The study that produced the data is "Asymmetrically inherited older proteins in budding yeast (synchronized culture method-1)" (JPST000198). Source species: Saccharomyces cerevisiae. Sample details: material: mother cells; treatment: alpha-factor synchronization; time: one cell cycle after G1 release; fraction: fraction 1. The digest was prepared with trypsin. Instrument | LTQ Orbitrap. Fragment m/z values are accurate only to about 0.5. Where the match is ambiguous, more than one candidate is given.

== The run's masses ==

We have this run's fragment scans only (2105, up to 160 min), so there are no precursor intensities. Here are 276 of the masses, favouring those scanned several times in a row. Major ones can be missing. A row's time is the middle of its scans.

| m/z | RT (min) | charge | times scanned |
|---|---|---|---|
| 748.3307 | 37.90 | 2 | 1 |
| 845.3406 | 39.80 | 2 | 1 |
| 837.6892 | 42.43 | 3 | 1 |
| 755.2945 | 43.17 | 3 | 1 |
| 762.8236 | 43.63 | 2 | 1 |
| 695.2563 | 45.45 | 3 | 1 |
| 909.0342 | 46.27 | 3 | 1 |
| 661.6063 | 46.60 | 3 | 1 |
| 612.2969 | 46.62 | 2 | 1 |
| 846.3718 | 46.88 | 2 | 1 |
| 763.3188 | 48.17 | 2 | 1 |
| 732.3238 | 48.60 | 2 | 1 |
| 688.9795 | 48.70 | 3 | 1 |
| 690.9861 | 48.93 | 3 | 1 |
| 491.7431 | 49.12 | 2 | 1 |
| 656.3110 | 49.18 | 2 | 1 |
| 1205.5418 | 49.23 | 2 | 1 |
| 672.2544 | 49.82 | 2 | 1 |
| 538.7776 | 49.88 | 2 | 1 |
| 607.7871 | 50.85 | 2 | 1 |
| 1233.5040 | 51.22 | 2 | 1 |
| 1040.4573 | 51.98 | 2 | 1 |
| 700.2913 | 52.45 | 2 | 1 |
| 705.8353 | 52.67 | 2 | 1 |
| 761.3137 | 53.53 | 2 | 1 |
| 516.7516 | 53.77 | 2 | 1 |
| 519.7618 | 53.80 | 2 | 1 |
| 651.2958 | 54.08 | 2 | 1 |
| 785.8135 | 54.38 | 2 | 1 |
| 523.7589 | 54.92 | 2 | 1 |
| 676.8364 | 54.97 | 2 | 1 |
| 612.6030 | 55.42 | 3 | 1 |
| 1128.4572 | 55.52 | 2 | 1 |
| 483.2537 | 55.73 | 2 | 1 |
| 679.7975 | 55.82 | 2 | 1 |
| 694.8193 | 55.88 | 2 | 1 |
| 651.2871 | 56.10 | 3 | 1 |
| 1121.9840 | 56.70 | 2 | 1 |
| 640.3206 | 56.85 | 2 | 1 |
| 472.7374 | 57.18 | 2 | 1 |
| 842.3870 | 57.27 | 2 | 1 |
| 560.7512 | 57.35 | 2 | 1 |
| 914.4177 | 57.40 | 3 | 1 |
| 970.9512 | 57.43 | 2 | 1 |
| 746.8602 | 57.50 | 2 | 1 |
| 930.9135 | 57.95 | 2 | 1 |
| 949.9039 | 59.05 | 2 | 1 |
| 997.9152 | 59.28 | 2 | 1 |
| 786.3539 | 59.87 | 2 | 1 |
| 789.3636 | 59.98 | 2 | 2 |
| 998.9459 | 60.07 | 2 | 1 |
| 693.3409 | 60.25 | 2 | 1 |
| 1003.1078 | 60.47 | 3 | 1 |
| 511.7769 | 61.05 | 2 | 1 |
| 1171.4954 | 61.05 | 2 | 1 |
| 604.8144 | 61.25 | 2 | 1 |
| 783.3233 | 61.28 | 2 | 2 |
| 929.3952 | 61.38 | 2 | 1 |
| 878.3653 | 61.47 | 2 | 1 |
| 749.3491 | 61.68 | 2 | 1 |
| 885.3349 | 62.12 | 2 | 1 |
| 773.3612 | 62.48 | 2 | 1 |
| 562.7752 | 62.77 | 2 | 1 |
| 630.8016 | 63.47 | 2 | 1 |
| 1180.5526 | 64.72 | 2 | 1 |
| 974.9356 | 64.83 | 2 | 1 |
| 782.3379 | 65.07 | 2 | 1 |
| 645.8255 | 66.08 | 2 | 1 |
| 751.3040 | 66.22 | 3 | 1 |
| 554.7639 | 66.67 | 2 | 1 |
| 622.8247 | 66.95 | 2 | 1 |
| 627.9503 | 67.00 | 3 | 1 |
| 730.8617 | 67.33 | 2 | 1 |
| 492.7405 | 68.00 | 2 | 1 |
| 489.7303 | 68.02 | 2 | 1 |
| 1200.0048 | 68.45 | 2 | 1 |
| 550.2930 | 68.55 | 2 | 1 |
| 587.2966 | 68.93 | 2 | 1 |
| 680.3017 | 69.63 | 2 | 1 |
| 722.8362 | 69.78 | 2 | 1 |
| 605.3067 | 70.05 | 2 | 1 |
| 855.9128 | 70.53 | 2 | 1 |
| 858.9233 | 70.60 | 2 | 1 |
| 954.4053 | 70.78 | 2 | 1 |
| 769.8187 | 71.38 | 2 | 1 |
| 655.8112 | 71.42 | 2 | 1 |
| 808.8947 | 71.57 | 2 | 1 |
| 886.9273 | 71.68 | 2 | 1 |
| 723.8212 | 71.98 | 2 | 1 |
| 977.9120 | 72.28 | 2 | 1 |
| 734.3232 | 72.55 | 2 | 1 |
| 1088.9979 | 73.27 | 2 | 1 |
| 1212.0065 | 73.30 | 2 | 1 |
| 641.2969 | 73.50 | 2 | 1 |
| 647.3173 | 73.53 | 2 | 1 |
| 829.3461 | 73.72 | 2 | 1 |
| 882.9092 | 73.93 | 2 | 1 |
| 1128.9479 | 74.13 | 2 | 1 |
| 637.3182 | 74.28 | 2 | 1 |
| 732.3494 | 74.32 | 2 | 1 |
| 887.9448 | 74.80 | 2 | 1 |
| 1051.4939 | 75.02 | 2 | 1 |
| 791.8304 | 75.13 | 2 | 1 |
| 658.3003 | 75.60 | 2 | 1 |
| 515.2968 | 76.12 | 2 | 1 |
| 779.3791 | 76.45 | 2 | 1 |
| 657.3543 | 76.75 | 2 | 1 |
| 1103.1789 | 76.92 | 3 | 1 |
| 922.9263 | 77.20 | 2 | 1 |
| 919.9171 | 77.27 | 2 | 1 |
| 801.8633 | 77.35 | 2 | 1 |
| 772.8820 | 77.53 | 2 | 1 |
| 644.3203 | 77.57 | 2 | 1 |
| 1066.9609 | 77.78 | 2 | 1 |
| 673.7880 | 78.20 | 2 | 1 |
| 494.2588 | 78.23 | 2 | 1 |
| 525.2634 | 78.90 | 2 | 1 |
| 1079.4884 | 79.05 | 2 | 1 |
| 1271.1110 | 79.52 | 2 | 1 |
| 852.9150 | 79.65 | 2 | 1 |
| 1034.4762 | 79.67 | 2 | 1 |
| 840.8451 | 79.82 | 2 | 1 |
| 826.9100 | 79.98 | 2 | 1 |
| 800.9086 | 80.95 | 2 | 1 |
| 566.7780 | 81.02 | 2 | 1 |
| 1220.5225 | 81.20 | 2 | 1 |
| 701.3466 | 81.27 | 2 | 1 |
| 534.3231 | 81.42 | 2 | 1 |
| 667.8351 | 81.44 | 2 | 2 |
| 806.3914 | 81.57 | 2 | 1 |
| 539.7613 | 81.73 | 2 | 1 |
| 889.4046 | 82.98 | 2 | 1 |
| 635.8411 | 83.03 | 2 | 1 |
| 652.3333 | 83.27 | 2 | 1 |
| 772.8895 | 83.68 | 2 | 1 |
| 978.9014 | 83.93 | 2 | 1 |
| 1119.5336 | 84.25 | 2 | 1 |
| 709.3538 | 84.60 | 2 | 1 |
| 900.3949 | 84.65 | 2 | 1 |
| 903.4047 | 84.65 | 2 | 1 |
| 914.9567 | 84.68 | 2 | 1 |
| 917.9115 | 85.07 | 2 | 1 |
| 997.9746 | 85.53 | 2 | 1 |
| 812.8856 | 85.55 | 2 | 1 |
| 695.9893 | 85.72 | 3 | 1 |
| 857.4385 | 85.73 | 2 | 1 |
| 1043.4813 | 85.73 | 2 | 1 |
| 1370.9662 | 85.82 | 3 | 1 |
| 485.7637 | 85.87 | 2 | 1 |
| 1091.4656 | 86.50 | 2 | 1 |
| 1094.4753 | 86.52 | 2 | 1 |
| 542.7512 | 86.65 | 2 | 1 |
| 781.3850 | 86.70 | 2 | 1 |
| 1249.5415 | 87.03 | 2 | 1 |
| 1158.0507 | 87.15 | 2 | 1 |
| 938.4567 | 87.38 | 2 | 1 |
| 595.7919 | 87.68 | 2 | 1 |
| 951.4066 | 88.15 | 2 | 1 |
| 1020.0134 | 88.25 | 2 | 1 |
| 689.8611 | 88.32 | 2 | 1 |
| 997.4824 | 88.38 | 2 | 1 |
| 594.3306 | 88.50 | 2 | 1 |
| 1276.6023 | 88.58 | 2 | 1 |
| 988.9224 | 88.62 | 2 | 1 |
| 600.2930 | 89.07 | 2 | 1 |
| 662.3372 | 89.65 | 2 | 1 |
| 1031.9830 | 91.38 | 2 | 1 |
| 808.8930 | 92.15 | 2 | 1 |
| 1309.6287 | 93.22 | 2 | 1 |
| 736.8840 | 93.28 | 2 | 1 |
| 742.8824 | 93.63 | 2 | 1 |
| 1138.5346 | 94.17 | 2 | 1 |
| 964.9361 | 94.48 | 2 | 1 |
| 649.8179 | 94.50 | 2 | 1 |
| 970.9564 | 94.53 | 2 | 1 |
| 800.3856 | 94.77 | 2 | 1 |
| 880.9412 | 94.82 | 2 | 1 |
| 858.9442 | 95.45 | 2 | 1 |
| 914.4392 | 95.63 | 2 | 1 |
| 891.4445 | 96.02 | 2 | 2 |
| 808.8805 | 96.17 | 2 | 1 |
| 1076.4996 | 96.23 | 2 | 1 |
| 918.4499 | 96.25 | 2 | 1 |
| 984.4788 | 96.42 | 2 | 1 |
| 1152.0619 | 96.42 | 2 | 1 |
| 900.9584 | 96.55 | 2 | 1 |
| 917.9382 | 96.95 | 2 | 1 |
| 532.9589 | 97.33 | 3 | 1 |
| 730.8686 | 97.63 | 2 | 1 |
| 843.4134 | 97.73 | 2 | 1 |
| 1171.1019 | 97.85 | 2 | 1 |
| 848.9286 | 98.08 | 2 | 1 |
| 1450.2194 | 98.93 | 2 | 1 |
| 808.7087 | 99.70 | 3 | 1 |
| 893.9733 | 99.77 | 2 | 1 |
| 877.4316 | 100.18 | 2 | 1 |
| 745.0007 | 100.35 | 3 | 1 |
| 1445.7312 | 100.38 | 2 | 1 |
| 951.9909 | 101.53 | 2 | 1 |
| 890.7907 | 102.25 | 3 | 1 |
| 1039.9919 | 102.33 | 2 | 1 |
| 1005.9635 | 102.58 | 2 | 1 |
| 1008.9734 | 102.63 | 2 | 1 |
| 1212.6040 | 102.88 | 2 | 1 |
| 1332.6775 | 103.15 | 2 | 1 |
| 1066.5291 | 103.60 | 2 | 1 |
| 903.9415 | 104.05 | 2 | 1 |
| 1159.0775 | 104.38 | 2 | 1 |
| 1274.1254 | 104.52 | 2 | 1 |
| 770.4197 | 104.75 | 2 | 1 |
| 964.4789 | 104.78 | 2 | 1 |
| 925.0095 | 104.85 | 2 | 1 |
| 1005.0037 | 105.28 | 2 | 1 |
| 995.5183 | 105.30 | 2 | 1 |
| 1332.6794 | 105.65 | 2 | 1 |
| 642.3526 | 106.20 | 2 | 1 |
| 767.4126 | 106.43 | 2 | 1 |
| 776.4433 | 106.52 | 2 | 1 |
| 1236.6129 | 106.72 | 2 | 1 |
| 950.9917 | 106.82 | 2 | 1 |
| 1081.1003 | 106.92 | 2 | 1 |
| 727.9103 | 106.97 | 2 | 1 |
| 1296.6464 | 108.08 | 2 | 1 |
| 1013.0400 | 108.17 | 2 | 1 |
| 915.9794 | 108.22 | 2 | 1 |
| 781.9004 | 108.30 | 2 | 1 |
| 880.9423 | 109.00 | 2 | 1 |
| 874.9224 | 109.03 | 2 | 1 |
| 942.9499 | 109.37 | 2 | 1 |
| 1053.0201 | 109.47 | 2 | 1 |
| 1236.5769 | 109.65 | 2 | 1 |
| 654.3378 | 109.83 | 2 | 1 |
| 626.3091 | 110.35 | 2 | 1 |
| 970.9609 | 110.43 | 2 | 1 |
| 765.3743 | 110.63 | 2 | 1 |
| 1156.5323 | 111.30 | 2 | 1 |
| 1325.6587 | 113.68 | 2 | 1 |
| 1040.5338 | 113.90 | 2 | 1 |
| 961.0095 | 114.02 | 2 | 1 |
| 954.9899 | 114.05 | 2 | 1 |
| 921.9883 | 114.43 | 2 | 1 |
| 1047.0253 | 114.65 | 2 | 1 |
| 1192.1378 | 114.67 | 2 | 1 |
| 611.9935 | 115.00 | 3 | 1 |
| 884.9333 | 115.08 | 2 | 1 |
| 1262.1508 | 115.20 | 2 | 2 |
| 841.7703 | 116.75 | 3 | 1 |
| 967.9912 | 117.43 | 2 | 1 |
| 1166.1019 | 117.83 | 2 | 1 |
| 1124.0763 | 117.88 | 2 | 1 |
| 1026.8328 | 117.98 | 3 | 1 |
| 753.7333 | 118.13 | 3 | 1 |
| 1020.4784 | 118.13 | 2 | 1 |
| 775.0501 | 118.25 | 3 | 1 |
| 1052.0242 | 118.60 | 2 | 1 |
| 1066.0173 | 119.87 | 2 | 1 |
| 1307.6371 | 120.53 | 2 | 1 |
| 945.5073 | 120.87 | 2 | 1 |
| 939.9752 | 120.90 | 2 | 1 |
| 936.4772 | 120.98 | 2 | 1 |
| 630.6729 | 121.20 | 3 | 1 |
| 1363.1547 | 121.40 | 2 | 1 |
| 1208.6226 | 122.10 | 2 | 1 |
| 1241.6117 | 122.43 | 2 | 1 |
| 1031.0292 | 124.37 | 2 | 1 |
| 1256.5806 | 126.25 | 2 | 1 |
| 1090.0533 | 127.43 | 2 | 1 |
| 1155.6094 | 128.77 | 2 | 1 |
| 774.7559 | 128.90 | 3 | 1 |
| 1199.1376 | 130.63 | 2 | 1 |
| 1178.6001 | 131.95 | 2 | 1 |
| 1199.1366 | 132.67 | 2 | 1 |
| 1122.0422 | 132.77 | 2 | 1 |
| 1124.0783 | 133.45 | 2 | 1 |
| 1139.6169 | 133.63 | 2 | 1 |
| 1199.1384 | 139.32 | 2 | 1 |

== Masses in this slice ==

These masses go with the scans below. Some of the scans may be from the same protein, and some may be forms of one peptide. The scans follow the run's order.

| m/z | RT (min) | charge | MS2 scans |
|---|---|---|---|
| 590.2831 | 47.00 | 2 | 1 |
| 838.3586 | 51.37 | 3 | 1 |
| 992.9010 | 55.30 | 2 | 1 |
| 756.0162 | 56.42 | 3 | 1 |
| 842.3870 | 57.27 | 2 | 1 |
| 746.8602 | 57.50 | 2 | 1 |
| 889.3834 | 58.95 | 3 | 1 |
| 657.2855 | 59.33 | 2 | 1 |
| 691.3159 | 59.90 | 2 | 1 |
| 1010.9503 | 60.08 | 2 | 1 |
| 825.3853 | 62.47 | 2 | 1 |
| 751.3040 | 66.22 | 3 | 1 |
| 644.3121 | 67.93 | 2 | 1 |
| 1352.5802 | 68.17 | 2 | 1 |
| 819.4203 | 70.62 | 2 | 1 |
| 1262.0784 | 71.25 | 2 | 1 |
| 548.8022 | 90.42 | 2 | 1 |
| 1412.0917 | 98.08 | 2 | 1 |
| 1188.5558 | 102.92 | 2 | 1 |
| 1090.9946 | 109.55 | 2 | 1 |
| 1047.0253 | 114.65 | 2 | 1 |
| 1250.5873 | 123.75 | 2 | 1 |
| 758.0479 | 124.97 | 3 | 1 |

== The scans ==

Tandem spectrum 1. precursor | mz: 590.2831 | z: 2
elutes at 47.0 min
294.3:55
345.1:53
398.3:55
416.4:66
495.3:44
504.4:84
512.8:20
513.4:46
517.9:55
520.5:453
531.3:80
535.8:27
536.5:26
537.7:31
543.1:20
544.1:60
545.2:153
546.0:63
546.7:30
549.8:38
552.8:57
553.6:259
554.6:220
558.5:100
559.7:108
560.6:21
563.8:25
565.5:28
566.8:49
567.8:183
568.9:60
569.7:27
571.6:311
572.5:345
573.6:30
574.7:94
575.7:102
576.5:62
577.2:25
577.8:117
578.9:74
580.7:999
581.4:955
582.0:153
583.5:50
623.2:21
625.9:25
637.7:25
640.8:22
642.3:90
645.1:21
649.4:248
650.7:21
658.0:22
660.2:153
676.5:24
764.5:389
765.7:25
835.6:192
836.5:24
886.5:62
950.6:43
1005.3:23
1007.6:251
Peak annotations: 294.3 is y(2), 398.3 is b(5)-H2O, 416.4 is b(5), 504.4 is y(9)^2, 520.5 is y(4), 531.3 is b(6), 581.4 is p-H2O^2, 642.3 is b(7)-H2O, 649.4 is y(5), 660.2 is b(7), 764.5 is y(6), 835.6 is y(7), 836.5 is y(7) isotope, 886.5 is b(9), 950.6 is y(8), 1007.6 is y(9)
Best match: ATGDADEPELR(+6) [secure]

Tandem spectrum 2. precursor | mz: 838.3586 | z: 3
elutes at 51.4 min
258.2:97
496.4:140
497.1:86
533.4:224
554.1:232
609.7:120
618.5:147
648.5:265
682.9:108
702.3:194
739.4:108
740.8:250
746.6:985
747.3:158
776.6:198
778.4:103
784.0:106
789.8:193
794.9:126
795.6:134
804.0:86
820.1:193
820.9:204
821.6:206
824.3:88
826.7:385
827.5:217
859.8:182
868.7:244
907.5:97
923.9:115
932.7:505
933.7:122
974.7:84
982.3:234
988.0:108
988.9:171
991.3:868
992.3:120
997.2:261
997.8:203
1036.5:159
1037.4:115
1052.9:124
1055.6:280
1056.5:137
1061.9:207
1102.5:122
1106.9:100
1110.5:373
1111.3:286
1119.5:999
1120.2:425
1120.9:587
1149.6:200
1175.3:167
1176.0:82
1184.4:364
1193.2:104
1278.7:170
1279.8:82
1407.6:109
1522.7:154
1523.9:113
Peak annotations: 496.4 is y(8)^2, 533.4 is y(4), 554.1 is y(9)^2, 618.5 is y(10)^2, 648.5 is y(5), 682.9 is y(11)^2, 739.4 is y(12)^2, 746.6 is y(18)^3, 776.6 is y(6), 778.4 is b(6), 789.8 is y(19)^3 or b(19)^3, 804.0 is y(13)^2, 868.7 is y(14)^2, 907.5 is b(7), 932.7 is y(15)^2, 991.3 is b(16)^2, 997.2 is y(16)^2, 1036.5 is b(8), 1037.4 is b(8) isotope, 1055.6 is b(17)^2, 1061.9 is y(17)^2, 1119.5 is y(18)^2, 1120.2 is b(18)^2, 1149.6 is b(9), 1175.3 is b(19)-H2O^2 or y(19)-NH3^2, 1184.4 is b(19)^2, 1278.7 is b(10), 1279.8 is b(10) isotope, 1407.6 is b(11), 1522.7 is b(12), 1523.9 is b(12) isotope
Best match: FEDEEKEEIEEDNTKDEEQK [secure]

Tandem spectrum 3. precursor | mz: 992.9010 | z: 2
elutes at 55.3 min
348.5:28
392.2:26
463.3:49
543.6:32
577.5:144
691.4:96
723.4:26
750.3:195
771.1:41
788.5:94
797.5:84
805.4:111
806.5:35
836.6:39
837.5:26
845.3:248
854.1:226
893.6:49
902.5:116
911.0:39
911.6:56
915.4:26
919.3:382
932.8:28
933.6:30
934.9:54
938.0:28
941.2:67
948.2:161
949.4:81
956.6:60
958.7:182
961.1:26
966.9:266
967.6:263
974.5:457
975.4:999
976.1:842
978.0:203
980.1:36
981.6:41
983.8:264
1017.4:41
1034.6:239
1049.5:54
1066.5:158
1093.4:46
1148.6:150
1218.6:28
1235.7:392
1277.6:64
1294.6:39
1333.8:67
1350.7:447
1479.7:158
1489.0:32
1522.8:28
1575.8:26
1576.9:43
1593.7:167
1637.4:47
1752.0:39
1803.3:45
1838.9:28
Peak annotations: 348.5 is y(3), 392.2 is b(3), 463.3 is y(4), 577.5 is y(5), 691.4 is y(6), 750.3 is b(6), 788.5 is y(7)-NH3 or y(14)-H2O^2, 797.5 is y(14)^2, 805.4 is y(7), 806.5 is y(7) isotope, 854.1 is y(15)^2, 902.5 is y(8)-NH3, 919.3 is y(8), 933.6 is b(8)-H2O, 983.8 is p-H2O^2, 1017.4 is y(9)-NH3, 1034.6 is y(9), 1049.5 is b(9)-NH3, 1066.5 is b(9), 1148.6 is y(10), 1218.6 is y(11)-NH3, 1235.7 is y(11), 1277.6 is b(11)-NH3, 1294.6 is b(11), 1350.7 is y(12), 1479.7 is y(13), 1522.8 is b(13), 1575.8 is y(14)-H2O, 1593.7 is y(14), 1752.0 is b(15), 1838.9 is b(16)
Best match: MFINEDSNDNNNNDNSK [secure]

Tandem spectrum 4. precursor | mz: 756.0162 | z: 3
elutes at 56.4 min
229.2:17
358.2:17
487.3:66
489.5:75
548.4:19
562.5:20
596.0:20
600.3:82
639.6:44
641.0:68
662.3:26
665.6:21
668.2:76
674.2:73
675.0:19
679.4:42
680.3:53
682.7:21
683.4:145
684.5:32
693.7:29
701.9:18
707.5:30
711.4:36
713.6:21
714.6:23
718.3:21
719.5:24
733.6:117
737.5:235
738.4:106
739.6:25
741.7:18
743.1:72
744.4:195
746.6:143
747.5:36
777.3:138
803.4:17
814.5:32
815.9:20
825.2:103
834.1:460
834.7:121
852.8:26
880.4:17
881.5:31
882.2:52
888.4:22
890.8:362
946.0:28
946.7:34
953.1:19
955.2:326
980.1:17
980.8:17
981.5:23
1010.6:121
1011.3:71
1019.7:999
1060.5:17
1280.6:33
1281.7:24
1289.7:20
Peak annotations: 487.3 is b(4), 600.3 is b(5), 639.6 is y(12)^2, 733.6 is y(14)^2, 777.3 is y(15)^2, 825.2 is y(16)-H2O^2 or y(16)-NH3^2, 834.1 is y(16)^2, 881.5 is y(17)-H2O^2, 888.4 is b(17)^2, 890.8 is y(17)^2, 946.0 is y(18)-H2O^2, 955.2 is y(18)^2, 1019.7 is y(19)^2, 1289.7 is b(12)
Best match: DIEEINSTSSNVGKDDAENTK [secure]

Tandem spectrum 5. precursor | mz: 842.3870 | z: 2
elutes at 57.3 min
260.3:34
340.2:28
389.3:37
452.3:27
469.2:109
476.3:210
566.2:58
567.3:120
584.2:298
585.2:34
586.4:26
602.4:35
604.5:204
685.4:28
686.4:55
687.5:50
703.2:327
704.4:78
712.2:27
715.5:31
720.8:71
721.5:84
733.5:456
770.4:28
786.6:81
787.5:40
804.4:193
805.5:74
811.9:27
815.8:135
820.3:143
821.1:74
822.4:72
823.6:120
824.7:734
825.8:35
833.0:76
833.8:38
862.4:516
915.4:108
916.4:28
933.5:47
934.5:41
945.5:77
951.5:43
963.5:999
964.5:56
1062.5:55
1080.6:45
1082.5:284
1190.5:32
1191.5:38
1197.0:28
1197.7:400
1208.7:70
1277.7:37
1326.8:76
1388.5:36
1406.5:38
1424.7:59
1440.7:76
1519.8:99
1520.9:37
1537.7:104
Peak annotations: 340.2 is b(3)-H2O, 469.2 is b(4)-H2O, 476.3 is y(8)-H2O^2, 584.2 is b(5)-H2O, 602.4 is b(5), 715.5 is b(6), 945.5 is b(8), 951.5 is y(8)-H2O, 1082.5 is y(9), 1197.7 is y(10), 1326.8 is y(11), 1440.7 is y(12), 1537.7 is y(13)-NH3
Best match: ENNEDLTEEQSEIK(+6) [probable]

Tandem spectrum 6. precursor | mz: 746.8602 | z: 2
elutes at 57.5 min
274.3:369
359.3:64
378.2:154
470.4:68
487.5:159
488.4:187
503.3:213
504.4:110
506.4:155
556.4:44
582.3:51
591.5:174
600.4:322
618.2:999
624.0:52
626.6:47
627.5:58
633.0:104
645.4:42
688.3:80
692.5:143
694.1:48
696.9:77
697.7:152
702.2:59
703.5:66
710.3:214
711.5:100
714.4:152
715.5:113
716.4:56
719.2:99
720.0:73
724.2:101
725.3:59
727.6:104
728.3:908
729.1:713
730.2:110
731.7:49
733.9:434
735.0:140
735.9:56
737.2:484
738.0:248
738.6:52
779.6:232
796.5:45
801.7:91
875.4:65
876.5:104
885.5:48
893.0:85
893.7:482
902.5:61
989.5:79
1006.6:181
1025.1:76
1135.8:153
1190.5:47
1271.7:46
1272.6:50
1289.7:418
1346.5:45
Compared with scan 4, this peptide measures about 773.32 Da lighter. Recurring here: that scan's b(5) and b(12). Shifted by that mass, divided by the ion's charge: that scan's y(19)^2 to 633.0 (y(12)^2 here).
Peak annotations: 487.5 is b(4) or y(5)-NH3, 582.3 is b(5)-H2O, 591.5 is y(6), 600.4 is b(5), 633.0 is y(12)^2, 692.5 is y(7), 714.4 is b(6), 779.6 is y(8), 801.7 is b(7), 876.5 is y(9)-NH3, 885.5 is b(8)-NH3, 893.7 is y(9), 902.5 is b(8), 1006.6 is y(10), 1135.8 is y(11), 1190.5 is b(11), 1271.7 is b(12)-H2O, 1272.6 is b(12)-NH3, 1289.7 is b(12)
Best match: DIEEINSTSSNVGK [secure]

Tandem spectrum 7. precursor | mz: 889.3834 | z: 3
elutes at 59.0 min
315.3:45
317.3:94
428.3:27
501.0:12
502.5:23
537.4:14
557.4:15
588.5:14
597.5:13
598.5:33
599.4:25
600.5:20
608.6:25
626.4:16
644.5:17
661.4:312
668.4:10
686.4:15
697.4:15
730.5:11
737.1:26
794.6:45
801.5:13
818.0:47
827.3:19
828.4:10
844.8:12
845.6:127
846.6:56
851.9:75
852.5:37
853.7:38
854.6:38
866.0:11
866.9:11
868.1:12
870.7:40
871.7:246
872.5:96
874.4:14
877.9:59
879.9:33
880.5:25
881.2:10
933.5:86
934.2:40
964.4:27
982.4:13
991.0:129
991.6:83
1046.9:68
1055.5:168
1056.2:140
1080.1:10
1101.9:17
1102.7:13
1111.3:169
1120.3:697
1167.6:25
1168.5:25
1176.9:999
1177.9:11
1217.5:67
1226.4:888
Peak annotations: 315.3 is b(3), 428.3 is b(4), 608.6 is y(11)^2, 661.4 is y(17)^3, 737.1 is y(13)^2, 794.6 is y(14)^2, 818.0 is y(21)^3, 851.9 is y(15)^2, 933.5 is y(16)^2, 964.4 is b(8), 991.0 is y(17)^2, 1055.5 is y(18)^2, 1111.3 is y(19)-H2O^2 or y(19)-NH3^2, 1120.3 is y(19)^2, 1167.6 is y(20)-H2O^2, 1176.9 is y(20)^2, 1226.4 is y(21)^2
Best match: SQVIEEDYDDEQNTSAQHVESDK [secure]

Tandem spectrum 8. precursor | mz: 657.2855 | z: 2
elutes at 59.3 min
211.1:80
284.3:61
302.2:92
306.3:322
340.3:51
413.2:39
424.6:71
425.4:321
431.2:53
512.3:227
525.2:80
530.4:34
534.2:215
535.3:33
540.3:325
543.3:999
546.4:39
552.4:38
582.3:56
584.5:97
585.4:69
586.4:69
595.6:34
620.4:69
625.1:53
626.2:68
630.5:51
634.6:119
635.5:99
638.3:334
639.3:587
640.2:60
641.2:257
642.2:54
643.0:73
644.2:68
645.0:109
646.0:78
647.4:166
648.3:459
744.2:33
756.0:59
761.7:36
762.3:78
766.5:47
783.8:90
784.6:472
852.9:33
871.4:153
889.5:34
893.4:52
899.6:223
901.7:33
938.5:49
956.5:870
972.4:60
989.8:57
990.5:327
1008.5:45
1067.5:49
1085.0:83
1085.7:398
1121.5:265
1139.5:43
Peak annotations: 211.1 is b(2)-H2O, 340.3 is b(3)-H2O, 425.4 is y(3), 512.3 is b(5)-H2O, 530.4 is b(5), 540.3 is y(4), 543.3 is y(9)^2, 641.2 is b(6)-H2O, 642.2 is b(6)-H2O isotope, 648.3 is p-H2O^2, 766.5 is y(6)-H2O, 784.6 is y(6), 871.4 is b(8)-H2O, 889.5 is b(8), 899.6 is y(7), 938.5 is y(8)-H2O, 956.5 is y(8), 1067.5 is y(9)-H2O, 1085.7 is y(9)
Best match: EVEGDEDDLMR(+6) [secure]

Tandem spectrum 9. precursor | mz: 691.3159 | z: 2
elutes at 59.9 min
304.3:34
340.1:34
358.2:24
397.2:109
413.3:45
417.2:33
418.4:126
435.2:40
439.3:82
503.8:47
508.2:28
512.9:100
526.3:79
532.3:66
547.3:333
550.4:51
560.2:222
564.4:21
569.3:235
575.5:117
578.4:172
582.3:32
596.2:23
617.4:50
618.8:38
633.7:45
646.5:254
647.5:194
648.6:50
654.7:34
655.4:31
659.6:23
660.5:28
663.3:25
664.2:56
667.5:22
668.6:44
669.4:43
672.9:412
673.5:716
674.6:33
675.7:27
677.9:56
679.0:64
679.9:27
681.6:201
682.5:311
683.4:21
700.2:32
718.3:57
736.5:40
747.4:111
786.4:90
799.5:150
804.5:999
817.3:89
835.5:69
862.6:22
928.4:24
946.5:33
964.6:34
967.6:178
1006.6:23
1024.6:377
Peak annotations: 304.3 is y(2), 397.2 is b(4)-H2O, 418.4 is y(3), 512.9 is y(9)^2, 547.3 is y(4), 550.4 is a(5), 569.3 is y(10)^2, 578.4 is b(5), 617.4 is b(6)-H2O, 646.5 is y(5), 682.5 is p-H2O^2, 736.5 is b(7), 747.4 is y(6), 786.4 is y(7)-H2O, 804.5 is y(7), 835.5 is b(8), 946.5 is b(9)-H2O, 964.6 is b(9), 967.6 is y(8), 1006.6 is y(9)-H2O, 1024.6 is y(9)
Best match: EDIGYGTVENER [secure]

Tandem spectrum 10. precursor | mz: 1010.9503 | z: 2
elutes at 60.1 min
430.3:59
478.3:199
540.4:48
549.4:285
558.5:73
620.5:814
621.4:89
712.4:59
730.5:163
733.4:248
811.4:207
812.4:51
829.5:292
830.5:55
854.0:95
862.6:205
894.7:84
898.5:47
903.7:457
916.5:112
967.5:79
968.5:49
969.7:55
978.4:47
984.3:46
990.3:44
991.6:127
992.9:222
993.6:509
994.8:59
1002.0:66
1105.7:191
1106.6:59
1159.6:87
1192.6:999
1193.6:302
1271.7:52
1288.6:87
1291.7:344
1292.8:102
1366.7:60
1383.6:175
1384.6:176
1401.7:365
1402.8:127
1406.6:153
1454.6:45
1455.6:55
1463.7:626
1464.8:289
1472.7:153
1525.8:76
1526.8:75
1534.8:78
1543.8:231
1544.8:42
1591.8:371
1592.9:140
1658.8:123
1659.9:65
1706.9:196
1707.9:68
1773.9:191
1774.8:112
Peak annotations: 430.3 is b(4), 478.3 is y(4), 540.4 is b(6)-H2O, 549.4 is y(5), 558.5 is b(6), 620.5 is y(6), 621.4 is y(6) isotope, 712.4 is b(8)-H2O, 730.5 is b(8), 733.4 is y(7), 811.4 is b(9)-H2O, 829.5 is b(9), 830.5 is b(9) isotope, 854.0 is y(17)^2, 862.6 is y(8), 894.7 is y(18)-H2O^2, 898.5 is b(10)-H2O, 903.7 is y(18)^2, 916.5 is b(10), 967.5 is y(19)^2, 991.6 is y(9), 1002.0 is p-H2O^2, 1105.7 is y(10), 1106.6 is y(10) isotope, 1159.6 is b(12), 1192.6 is y(11), 1193.6 is y(11) isotope, 1271.7 is b(13)-NH3, 1288.6 is b(13), 1291.7 is y(12), 1292.8 is y(12) isotope, 1383.6 is b(14)-H2O, 1384.6 is b(14)-NH3, 1401.7 is b(14), 1402.8 is b(14) isotope, 1406.6 is y(13), 1454.6 is b(15)-H2O, 1455.6 is b(15)-NH3, 1463.7 is y(14), 1464.8 is y(14) isotope, 1472.7 is b(15), 1525.8 is b(16)-H2O, 1534.8 is y(15), 1543.8 is b(16), 1544.8 is b(16) isotope, 1591.8 is y(16), 1592.9 is y(16) isotope, 1658.8 is b(17), 1659.9 is b(17) isotope, 1706.9 is y(17), 1707.9 is y(17) isotope, 1773.9 is b(18), 1774.8 is b(18) isotope
Best match: SQVDGAGDVSNEEIAADDTK [secure]

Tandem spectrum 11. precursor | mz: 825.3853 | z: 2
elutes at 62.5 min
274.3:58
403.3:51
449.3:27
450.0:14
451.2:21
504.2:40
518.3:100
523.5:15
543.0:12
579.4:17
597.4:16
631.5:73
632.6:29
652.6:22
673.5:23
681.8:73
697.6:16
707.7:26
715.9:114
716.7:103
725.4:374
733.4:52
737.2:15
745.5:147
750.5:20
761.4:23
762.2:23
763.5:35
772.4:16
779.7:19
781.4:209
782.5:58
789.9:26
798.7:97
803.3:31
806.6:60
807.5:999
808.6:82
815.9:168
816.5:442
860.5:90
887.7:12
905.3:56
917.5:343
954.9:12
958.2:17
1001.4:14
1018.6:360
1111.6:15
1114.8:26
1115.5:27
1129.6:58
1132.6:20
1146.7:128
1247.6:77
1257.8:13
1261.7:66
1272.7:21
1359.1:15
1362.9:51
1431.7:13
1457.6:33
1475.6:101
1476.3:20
Peak annotations: 274.3 is y(2), 403.3 is y(3), 504.2 is b(5), 518.3 is y(4), 681.8 is y(12)^2, 725.4 is y(13)^2, 733.4 is b(7), 745.5 is y(6), 772.4 is b(8)-H2O, 816.5 is p-H2O^2, 860.5 is y(7), 905.3 is b(9), 917.5 is y(8), 1018.6 is y(9), 1115.5 is b(11)-NH3, 1129.6 is y(10)-NH3, 1132.6 is b(11), 1146.7 is y(10), 1247.6 is b(12), 1261.7 is y(11), 1431.7 is y(13)-H2O, 1457.6 is b(14)-H2O, 1475.6 is b(14)
Best match: SLSTDQTGDNLDEVR [secure]

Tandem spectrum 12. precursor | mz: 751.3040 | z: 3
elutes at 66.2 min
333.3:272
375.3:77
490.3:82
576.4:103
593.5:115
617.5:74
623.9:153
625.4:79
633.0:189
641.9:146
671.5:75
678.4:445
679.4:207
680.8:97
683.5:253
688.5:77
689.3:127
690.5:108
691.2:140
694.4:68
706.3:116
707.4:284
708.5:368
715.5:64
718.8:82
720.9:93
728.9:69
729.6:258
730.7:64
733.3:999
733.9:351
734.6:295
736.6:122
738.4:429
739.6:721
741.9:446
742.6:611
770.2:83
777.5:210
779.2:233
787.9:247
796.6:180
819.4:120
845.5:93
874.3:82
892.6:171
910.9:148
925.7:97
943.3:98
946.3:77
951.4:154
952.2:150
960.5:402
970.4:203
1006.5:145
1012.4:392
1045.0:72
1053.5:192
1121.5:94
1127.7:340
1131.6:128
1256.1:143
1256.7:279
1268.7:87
Peak annotations: 333.3 is y(3), 623.9 is b(10)^2, 625.4 is y(11)^2, 678.4 is y(6), 679.4 is y(6) isotope, 708.5 is y(18)^3, 738.4 is b(12)^2, 777.5 is y(7), 787.9 is b(13)^2, 845.5 is b(14)^2, 874.3 is b(7), 892.6 is y(8), 910.9 is b(15)^2, 951.4 is b(16)-H2O^2, 960.5 is b(16)^2, 1006.5 is y(9), 1121.5 is y(10), 1131.6 is b(9)
Best match: EHESEFDEQDNDVDMVGEK [secure]

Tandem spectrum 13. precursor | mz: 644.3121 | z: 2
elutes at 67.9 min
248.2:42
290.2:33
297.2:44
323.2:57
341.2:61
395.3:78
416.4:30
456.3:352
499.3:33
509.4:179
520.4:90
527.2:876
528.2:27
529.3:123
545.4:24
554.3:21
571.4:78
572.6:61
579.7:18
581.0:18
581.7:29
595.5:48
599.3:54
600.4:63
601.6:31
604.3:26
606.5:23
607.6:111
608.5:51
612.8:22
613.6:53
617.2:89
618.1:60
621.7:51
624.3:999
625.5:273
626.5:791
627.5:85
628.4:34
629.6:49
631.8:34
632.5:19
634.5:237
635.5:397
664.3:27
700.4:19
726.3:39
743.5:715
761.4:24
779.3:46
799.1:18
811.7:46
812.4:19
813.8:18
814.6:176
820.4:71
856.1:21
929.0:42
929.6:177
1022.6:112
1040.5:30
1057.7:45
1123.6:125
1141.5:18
Peak annotations: none made
Best match: none found

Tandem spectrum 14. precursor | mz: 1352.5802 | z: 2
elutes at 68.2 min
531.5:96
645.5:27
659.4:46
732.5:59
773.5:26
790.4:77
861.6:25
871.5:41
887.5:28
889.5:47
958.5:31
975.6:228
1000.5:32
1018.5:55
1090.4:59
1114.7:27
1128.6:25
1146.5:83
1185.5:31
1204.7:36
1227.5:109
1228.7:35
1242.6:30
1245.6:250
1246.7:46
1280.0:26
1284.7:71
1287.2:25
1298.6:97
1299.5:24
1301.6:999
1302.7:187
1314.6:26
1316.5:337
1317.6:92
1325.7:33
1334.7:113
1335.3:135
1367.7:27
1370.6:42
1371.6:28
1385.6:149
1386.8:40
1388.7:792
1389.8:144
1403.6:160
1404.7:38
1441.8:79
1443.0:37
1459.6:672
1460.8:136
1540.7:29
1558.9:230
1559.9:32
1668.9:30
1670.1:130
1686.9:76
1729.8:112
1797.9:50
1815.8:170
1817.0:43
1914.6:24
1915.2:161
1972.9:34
Peak annotations: 531.5 is y(5), 645.5 is y(6), 732.5 is y(7), 790.4 is b(7), 871.5 is b(8)-H2O, 889.5 is b(8), 975.6 is y(9), 1000.5 is b(9)-H2O, 1018.5 is b(9), 1090.4 is y(10), 1128.6 is b(10)-H2O, 1146.5 is b(10), 1204.7 is y(11), 1227.5 is b(11)-H2O, 1245.6 is b(11), 1246.7 is b(11) isotope, 1284.7 is y(12)-NH3, 1287.2 is y(24)^2, 1298.6 is b(12)-H2O, 1301.6 is y(12), 1302.7 is y(12) isotope, 1316.5 is b(12), 1317.6 is b(12) isotope, 1370.6 is y(13)-H2O, 1385.6 is b(13)-H2O, 1388.7 is y(13), 1389.8 is y(13) isotope, 1403.6 is b(13), 1404.7 is b(13) isotope, 1441.8 is y(14)-H2O, 1443.0 is y(14)-H2O isotope, 1459.6 is y(14), 1460.8 is y(14) isotope, 1540.7 is y(15)-H2O, 1558.9 is y(15), 1559.9 is y(15) isotope, 1668.9 is y(16)-H2O, 1686.9 is y(16), 1729.8 is b(16), 1797.9 is y(17)-H2O, 1815.8 is y(17), 1817.0 is y(17) isotope, 1915.2 is y(18), 1972.9 is b(18)
Best match: MPEDTTDVEQVASPNDNESNPSEAK [secure]

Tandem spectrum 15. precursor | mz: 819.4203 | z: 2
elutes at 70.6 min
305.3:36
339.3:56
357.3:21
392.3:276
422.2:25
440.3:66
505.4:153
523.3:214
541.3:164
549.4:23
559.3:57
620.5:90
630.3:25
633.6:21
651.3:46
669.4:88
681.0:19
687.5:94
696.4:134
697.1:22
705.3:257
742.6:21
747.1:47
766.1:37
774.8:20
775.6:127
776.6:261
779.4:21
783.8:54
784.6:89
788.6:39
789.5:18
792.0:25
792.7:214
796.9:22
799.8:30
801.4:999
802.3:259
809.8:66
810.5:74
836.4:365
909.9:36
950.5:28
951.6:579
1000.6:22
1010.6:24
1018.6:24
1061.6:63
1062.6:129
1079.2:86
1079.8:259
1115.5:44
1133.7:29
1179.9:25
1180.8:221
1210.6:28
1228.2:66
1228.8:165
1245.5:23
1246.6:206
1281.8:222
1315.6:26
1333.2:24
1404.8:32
Peak annotations: 339.3 is b(3)-H2O, 357.3 is b(3), 440.3 is b(4)-H2O, 541.3 is b(5)-H2O, 559.3 is b(5), 669.4 is b(6)-H2O, 687.5 is b(6), 696.4 is y(13)-H2O^2, 705.3 is y(13)^2, 784.6 is b(7)-H2O, 810.5 is p-H2O^2, 836.4 is y(8), 951.6 is y(9), 1061.6 is y(10)-H2O, 1062.6 is y(10)-NH3, 1079.8 is y(10), 1180.8 is y(11), 1281.8 is y(12)
Best match: EVQTTQDPLDISASK(+6) [probable]

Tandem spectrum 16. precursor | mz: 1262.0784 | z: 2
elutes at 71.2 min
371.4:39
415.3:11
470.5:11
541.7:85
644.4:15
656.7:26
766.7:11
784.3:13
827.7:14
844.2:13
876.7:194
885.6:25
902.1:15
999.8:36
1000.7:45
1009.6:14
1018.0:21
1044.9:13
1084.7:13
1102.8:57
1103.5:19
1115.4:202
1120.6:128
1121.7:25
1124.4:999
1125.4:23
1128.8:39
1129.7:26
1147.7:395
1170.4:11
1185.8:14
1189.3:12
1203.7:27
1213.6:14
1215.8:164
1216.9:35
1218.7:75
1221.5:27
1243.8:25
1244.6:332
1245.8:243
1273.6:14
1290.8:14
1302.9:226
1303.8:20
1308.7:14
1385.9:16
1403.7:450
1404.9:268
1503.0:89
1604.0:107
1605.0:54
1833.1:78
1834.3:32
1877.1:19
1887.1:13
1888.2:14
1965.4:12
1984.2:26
Peak annotations: 371.4 is y(3), 470.5 is y(4), 541.7 is y(5), 656.7 is y(6), 885.6 is y(8), 999.8 is y(9), 1018.0 is y(19)^2, 1102.8 is b(10)-H2O, 1115.4 is y(21)-H2O^2, 1120.6 is b(10), 1121.7 is b(10) isotope, 1124.4 is y(21)^2, 1128.8 is y(10), 1129.7 is y(10) isotope, 1203.7 is b(11)-H2O, 1215.8 is y(11), 1216.9 is y(11) isotope, 1290.8 is b(12)-H2O, 1302.9 is y(12), 1303.8 is y(12) isotope, 1385.9 is y(13)-H2O, 1403.7 is y(13), 1503.0 is y(14), 1604.0 is y(15), 1605.0 is y(15) isotope, 1833.1 is y(17), 1834.3 is y(17) isotope
Best match: FEPDSDTQTVTSSENTQDAVVPR [secure]

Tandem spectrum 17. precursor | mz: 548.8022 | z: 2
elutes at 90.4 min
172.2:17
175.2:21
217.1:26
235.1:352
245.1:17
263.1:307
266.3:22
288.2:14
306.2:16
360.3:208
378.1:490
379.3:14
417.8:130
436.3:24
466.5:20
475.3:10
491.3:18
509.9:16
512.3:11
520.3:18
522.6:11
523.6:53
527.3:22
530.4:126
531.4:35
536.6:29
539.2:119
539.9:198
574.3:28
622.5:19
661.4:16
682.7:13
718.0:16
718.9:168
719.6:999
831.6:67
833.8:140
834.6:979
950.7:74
Peak annotations: 235.1 is a(2), 263.1 is b(2), 266.3 is y(2), 360.3 is b(3)-H2O or y(7)^2, 378.1 is b(3), 417.8 is y(8)^2, 436.3 is y(4), 523.6 is y(5), 539.9 is p-H2O^2, 574.3 is b(5), 719.6 is y(7), 831.6 is b(8), 834.6 is y(8)
Best match: DFDPVSGILK(+6) [secure]

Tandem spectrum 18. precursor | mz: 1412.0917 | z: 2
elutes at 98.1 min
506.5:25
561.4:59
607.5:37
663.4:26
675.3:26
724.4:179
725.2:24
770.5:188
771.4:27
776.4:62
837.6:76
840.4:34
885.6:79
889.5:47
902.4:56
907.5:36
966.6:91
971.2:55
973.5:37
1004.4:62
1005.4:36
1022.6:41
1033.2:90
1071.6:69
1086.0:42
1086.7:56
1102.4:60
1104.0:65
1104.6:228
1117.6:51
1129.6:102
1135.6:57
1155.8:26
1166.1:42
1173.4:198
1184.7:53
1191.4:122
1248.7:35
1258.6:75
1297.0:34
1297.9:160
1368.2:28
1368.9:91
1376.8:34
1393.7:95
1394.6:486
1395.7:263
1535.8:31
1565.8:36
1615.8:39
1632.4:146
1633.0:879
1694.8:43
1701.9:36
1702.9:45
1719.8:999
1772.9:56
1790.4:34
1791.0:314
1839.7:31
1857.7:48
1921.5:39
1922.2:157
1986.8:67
Peak annotations: 561.4 is y(5), 724.4 is y(6), 725.2 is y(6) isotope, 837.6 is y(7), 902.4 is b(7), 966.6 is y(8), 1033.2 is b(8), 1104.6 is b(9), 1129.6 is y(9), 1166.1 is y(19)^2, 1173.4 is b(10)-H2O, 1191.4 is b(10), 1258.6 is y(10), 1535.8 is y(12), 1565.8 is b(13), 1615.8 is y(13)-NH3, 1633.0 is y(13), 1694.8 is b(14), 1701.9 is y(14)-H2O, 1702.9 is y(14)-NH3, 1719.8 is y(14), 1772.9 is y(15)-H2O, 1791.0 is y(15), 1839.7 is b(15)-H2O, 1857.7 is b(15), 1922.2 is y(16), 1986.8 is b(16)
Best match: VFMDYDMMASPNYEYEIYDANNK [secure]

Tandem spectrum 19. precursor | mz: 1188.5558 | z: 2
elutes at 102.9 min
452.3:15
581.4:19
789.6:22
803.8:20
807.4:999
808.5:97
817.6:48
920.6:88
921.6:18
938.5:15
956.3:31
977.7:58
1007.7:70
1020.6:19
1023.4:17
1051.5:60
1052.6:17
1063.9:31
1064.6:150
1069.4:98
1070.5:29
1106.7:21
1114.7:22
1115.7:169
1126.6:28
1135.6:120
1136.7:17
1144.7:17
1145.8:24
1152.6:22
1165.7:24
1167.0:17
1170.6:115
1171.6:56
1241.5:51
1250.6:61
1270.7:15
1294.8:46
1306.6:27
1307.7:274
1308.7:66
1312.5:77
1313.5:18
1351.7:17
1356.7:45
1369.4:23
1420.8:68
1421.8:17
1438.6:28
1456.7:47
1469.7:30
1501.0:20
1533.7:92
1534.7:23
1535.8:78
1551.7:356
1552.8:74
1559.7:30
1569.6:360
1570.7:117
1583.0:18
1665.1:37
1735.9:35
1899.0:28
Peak annotations: 452.3 is y(4), 581.4 is y(5), 789.6 is y(7)-H2O, 807.4 is y(7), 808.5 is y(7) isotope, 920.6 is y(8), 921.6 is y(8) isotope, 956.3 is b(8), 1007.7 is y(9), 1051.5 is b(9)-H2O, 1052.6 is b(9)-H2O isotope, 1064.6 is y(10), 1069.4 is b(9), 1070.5 is b(9) isotope, 1126.6 is b(10), 1135.6 is y(11), 1136.7 is y(11) isotope, 1241.5 is b(11), 1250.6 is y(12), 1294.8 is b(12)-H2O, 1307.7 is y(13), 1308.7 is y(13) isotope, 1312.5 is b(12), 1313.5 is b(12) isotope, 1351.7 is b(13)-H2O, 1369.4 is b(13), 1420.8 is y(14), 1421.8 is y(14) isotope, 1438.6 is b(14)-H2O, 1456.7 is b(14), 1535.8 is y(15), 1551.7 is b(15)-H2O, 1552.8 is b(15)-H2O isotope, 1569.6 is b(15), 1570.7 is b(15) isotope, 1735.9 is y(17)
Best match: GWSYFAEDIGDAGSIPEELGEK(+6) [secure]

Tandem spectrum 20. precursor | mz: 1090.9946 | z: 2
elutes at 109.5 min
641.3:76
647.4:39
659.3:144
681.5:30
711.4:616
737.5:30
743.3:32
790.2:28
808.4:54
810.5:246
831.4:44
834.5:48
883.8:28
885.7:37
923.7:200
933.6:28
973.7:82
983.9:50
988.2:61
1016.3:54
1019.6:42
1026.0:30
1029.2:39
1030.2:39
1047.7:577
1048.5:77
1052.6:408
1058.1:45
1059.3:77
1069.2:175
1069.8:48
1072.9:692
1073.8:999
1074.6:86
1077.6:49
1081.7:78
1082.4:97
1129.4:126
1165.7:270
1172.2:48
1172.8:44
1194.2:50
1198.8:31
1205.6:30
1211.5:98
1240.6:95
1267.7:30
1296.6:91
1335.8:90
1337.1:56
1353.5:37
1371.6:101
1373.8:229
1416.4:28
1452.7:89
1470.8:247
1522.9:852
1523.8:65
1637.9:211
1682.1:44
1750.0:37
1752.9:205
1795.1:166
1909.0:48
Peak annotations: 641.3 is b(6)-H2O, 659.3 is b(6), 711.4 is y(5), 810.5 is y(6), 923.7 is y(7), 933.6 is y(15)^2, 1052.6 is y(8), 1082.4 is p-H2O^2, 1129.4 is b(10), 1165.7 is y(9), 1240.6 is b(11)-H2O, 1296.6 is y(10), 1371.6 is b(12), 1452.7 is b(13)-H2O, 1470.8 is b(13), 1522.9 is y(12), 1523.8 is y(12) isotope, 1637.9 is y(13), 1752.9 is y(14)
Best match: VDTIDDPEMLELVEM(ox)EMR [uncertain]; VDTIDDPEMLELVEMEM(ox)R [outside chance]
The site of the modification is ambiguous.

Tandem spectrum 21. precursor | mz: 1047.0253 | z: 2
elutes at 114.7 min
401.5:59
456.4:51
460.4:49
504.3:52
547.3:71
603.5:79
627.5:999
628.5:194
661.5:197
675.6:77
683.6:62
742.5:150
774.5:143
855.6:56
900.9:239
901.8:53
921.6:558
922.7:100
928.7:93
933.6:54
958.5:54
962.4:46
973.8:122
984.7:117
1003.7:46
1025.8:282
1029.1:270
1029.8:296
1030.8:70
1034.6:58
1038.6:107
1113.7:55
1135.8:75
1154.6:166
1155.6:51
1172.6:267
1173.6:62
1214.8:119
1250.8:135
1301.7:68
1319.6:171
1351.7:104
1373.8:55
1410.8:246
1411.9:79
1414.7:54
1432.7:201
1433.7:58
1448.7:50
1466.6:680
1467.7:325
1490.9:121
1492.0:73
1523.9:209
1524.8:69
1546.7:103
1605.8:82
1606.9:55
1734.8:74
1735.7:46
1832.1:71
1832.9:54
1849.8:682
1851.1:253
Peak annotations: 460.4 is y(4), 547.3 is y(5), 661.5 is y(6), 683.6 is b(6), 774.5 is y(7), 921.6 is y(8), 922.7 is y(8) isotope, 958.5 is b(8), 1034.6 is y(9), 1135.8 is y(10), 1154.6 is b(10)-H2O, 1155.6 is b(10)-H2O isotope, 1172.6 is b(10), 1173.6 is b(10) isotope, 1250.8 is y(11), 1301.7 is b(11)-H2O, 1410.8 is y(12), 1411.9 is y(12) isotope, 1432.7 is b(12), 1433.7 is b(12) isotope, 1523.9 is y(13), 1524.8 is y(13) isotope, 1832.1 is b(16)-H2O
Best match: LLDDILC(cam)DTIFLNSTDPK [secure]

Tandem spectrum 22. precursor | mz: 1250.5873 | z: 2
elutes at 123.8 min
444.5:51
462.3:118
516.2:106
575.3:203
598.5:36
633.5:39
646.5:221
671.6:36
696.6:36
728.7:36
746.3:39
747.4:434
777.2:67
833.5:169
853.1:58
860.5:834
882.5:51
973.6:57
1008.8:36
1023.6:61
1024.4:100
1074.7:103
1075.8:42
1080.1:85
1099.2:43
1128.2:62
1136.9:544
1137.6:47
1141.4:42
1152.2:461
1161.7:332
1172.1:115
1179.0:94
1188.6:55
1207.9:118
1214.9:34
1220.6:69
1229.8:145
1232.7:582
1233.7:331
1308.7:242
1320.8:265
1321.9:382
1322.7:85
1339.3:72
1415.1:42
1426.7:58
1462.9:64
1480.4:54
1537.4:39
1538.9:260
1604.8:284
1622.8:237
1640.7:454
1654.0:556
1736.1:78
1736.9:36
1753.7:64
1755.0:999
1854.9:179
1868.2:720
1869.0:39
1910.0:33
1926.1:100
Peak annotations: 462.3 is y(4), 516.2 is b(5)-H2O, 575.3 is y(5), 633.5 is b(6), 646.5 is y(6), 746.3 is b(7), 747.4 is y(7), 860.5 is y(8), 973.6 is y(9), 1074.7 is y(10), 1075.8 is y(10) isotope, 1161.7 is y(11), 1308.7 is y(12), 1426.7 is b(13), 1538.9 is y(14), 1622.8 is b(15)-H2O, 1640.7 is b(15), 1654.0 is y(15), 1753.7 is b(16), 1755.0 is y(16), 1854.9 is b(17), 1868.2 is y(17), 1869.0 is y(17) isotope, 1926.1 is b(18)
Best match: EASDMVLTDDDFSTILTAIEEGK [secure]

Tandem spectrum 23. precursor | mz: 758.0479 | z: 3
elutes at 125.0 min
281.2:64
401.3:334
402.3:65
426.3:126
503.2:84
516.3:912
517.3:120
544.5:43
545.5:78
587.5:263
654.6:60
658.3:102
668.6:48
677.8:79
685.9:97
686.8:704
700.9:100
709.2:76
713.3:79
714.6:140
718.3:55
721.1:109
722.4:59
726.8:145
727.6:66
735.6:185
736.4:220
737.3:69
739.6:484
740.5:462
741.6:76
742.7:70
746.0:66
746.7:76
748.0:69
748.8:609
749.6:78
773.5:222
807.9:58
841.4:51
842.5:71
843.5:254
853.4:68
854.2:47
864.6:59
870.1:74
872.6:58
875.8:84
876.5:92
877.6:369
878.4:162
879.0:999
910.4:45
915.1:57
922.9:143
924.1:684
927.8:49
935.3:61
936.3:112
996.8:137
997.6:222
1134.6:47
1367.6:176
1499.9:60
Peak annotations: none made
Best match: unassigned

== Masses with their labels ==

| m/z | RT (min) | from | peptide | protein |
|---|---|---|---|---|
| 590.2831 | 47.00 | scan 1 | ATGDADEPELR(+6) | RPO21 |
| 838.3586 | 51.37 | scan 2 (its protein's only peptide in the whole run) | FEDEEKEEIEEDNTKDEEQK | EAF7 (rests on one peptide) |
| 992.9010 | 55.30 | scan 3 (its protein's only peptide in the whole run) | MFINEDSNDNNNNDNSK | SKY1 (rests on one peptide) |
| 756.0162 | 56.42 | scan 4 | DIEEINSTSSNVGKDDAENTK | BUG1 |
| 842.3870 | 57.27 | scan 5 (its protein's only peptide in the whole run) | ENNEDLTEEQSEIK(+6) | MGE1 (rests on one peptide) |
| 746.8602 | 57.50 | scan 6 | DIEEINSTSSNVGK | BUG1 |
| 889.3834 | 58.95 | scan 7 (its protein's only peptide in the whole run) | SQVIEEDYDDEQNTSAQHVESDK | IRR1 (rests on one peptide) |
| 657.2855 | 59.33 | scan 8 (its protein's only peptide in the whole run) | EVEGDEDDLMR(+6) | RPF1 (rests on one peptide) |
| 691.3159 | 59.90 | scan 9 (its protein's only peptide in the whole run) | EDIGYGTVENER | RAD52 (rests on one peptide) |
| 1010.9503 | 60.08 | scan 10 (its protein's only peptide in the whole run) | SQVDGAGDVSNEEIAADDTK | SOK2 (rests on one peptide) |
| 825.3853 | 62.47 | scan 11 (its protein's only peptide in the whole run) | SLSTDQTGDNLDEVR | PTC5 (rests on one peptide) |
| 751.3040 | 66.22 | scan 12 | EHESEFDEQDNDVDMVGEK | UBR1 |
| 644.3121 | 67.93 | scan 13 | not assigned | - |
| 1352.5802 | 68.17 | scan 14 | MPEDTTDVEQVASPNDNESNPSEAK | CHS5 |
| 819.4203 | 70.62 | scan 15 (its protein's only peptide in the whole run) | EVQTTQDPLDISASK(+6) | TY1B-BL (or a close relative) (rests on one peptide) |
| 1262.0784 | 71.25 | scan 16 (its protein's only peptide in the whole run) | FEPDSDTQTVTSSENTQDAVVPR | HSH155 (rests on one peptide) |
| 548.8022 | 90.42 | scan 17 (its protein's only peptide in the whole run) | DFDPVSGILK(+6) | DLD2 (rests on one peptide) |
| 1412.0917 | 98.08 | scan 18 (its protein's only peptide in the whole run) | VFMDYDMMASPNYEYEIYDANNK | APE3 (rests on one peptide) |
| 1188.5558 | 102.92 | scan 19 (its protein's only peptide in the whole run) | GWSYFAEDIGDAGSIPEELGEK(+6) | RCL1 (rests on one peptide) |
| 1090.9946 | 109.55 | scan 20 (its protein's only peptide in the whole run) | VDTIDDPEMLELVEM(ox)EMR (site uncertain) | TUF1 (rests on one peptide) |
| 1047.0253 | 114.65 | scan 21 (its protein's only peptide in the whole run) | LLDDILC(cam)DTIFLNSTDPK | UBP2 (rests on one peptide) |
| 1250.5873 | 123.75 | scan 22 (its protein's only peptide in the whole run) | EASDMVLTDDDFSTILTAIEEGK | PMR1 (rests on one peptide) |
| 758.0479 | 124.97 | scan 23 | not assigned | - |

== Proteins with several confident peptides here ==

- Scans 4 and 6: 2 peptides of Binder of USO1 and GRH1 protein 1 (BUG1, Q12191). These scans cover residues 106-126 of its 341 residues.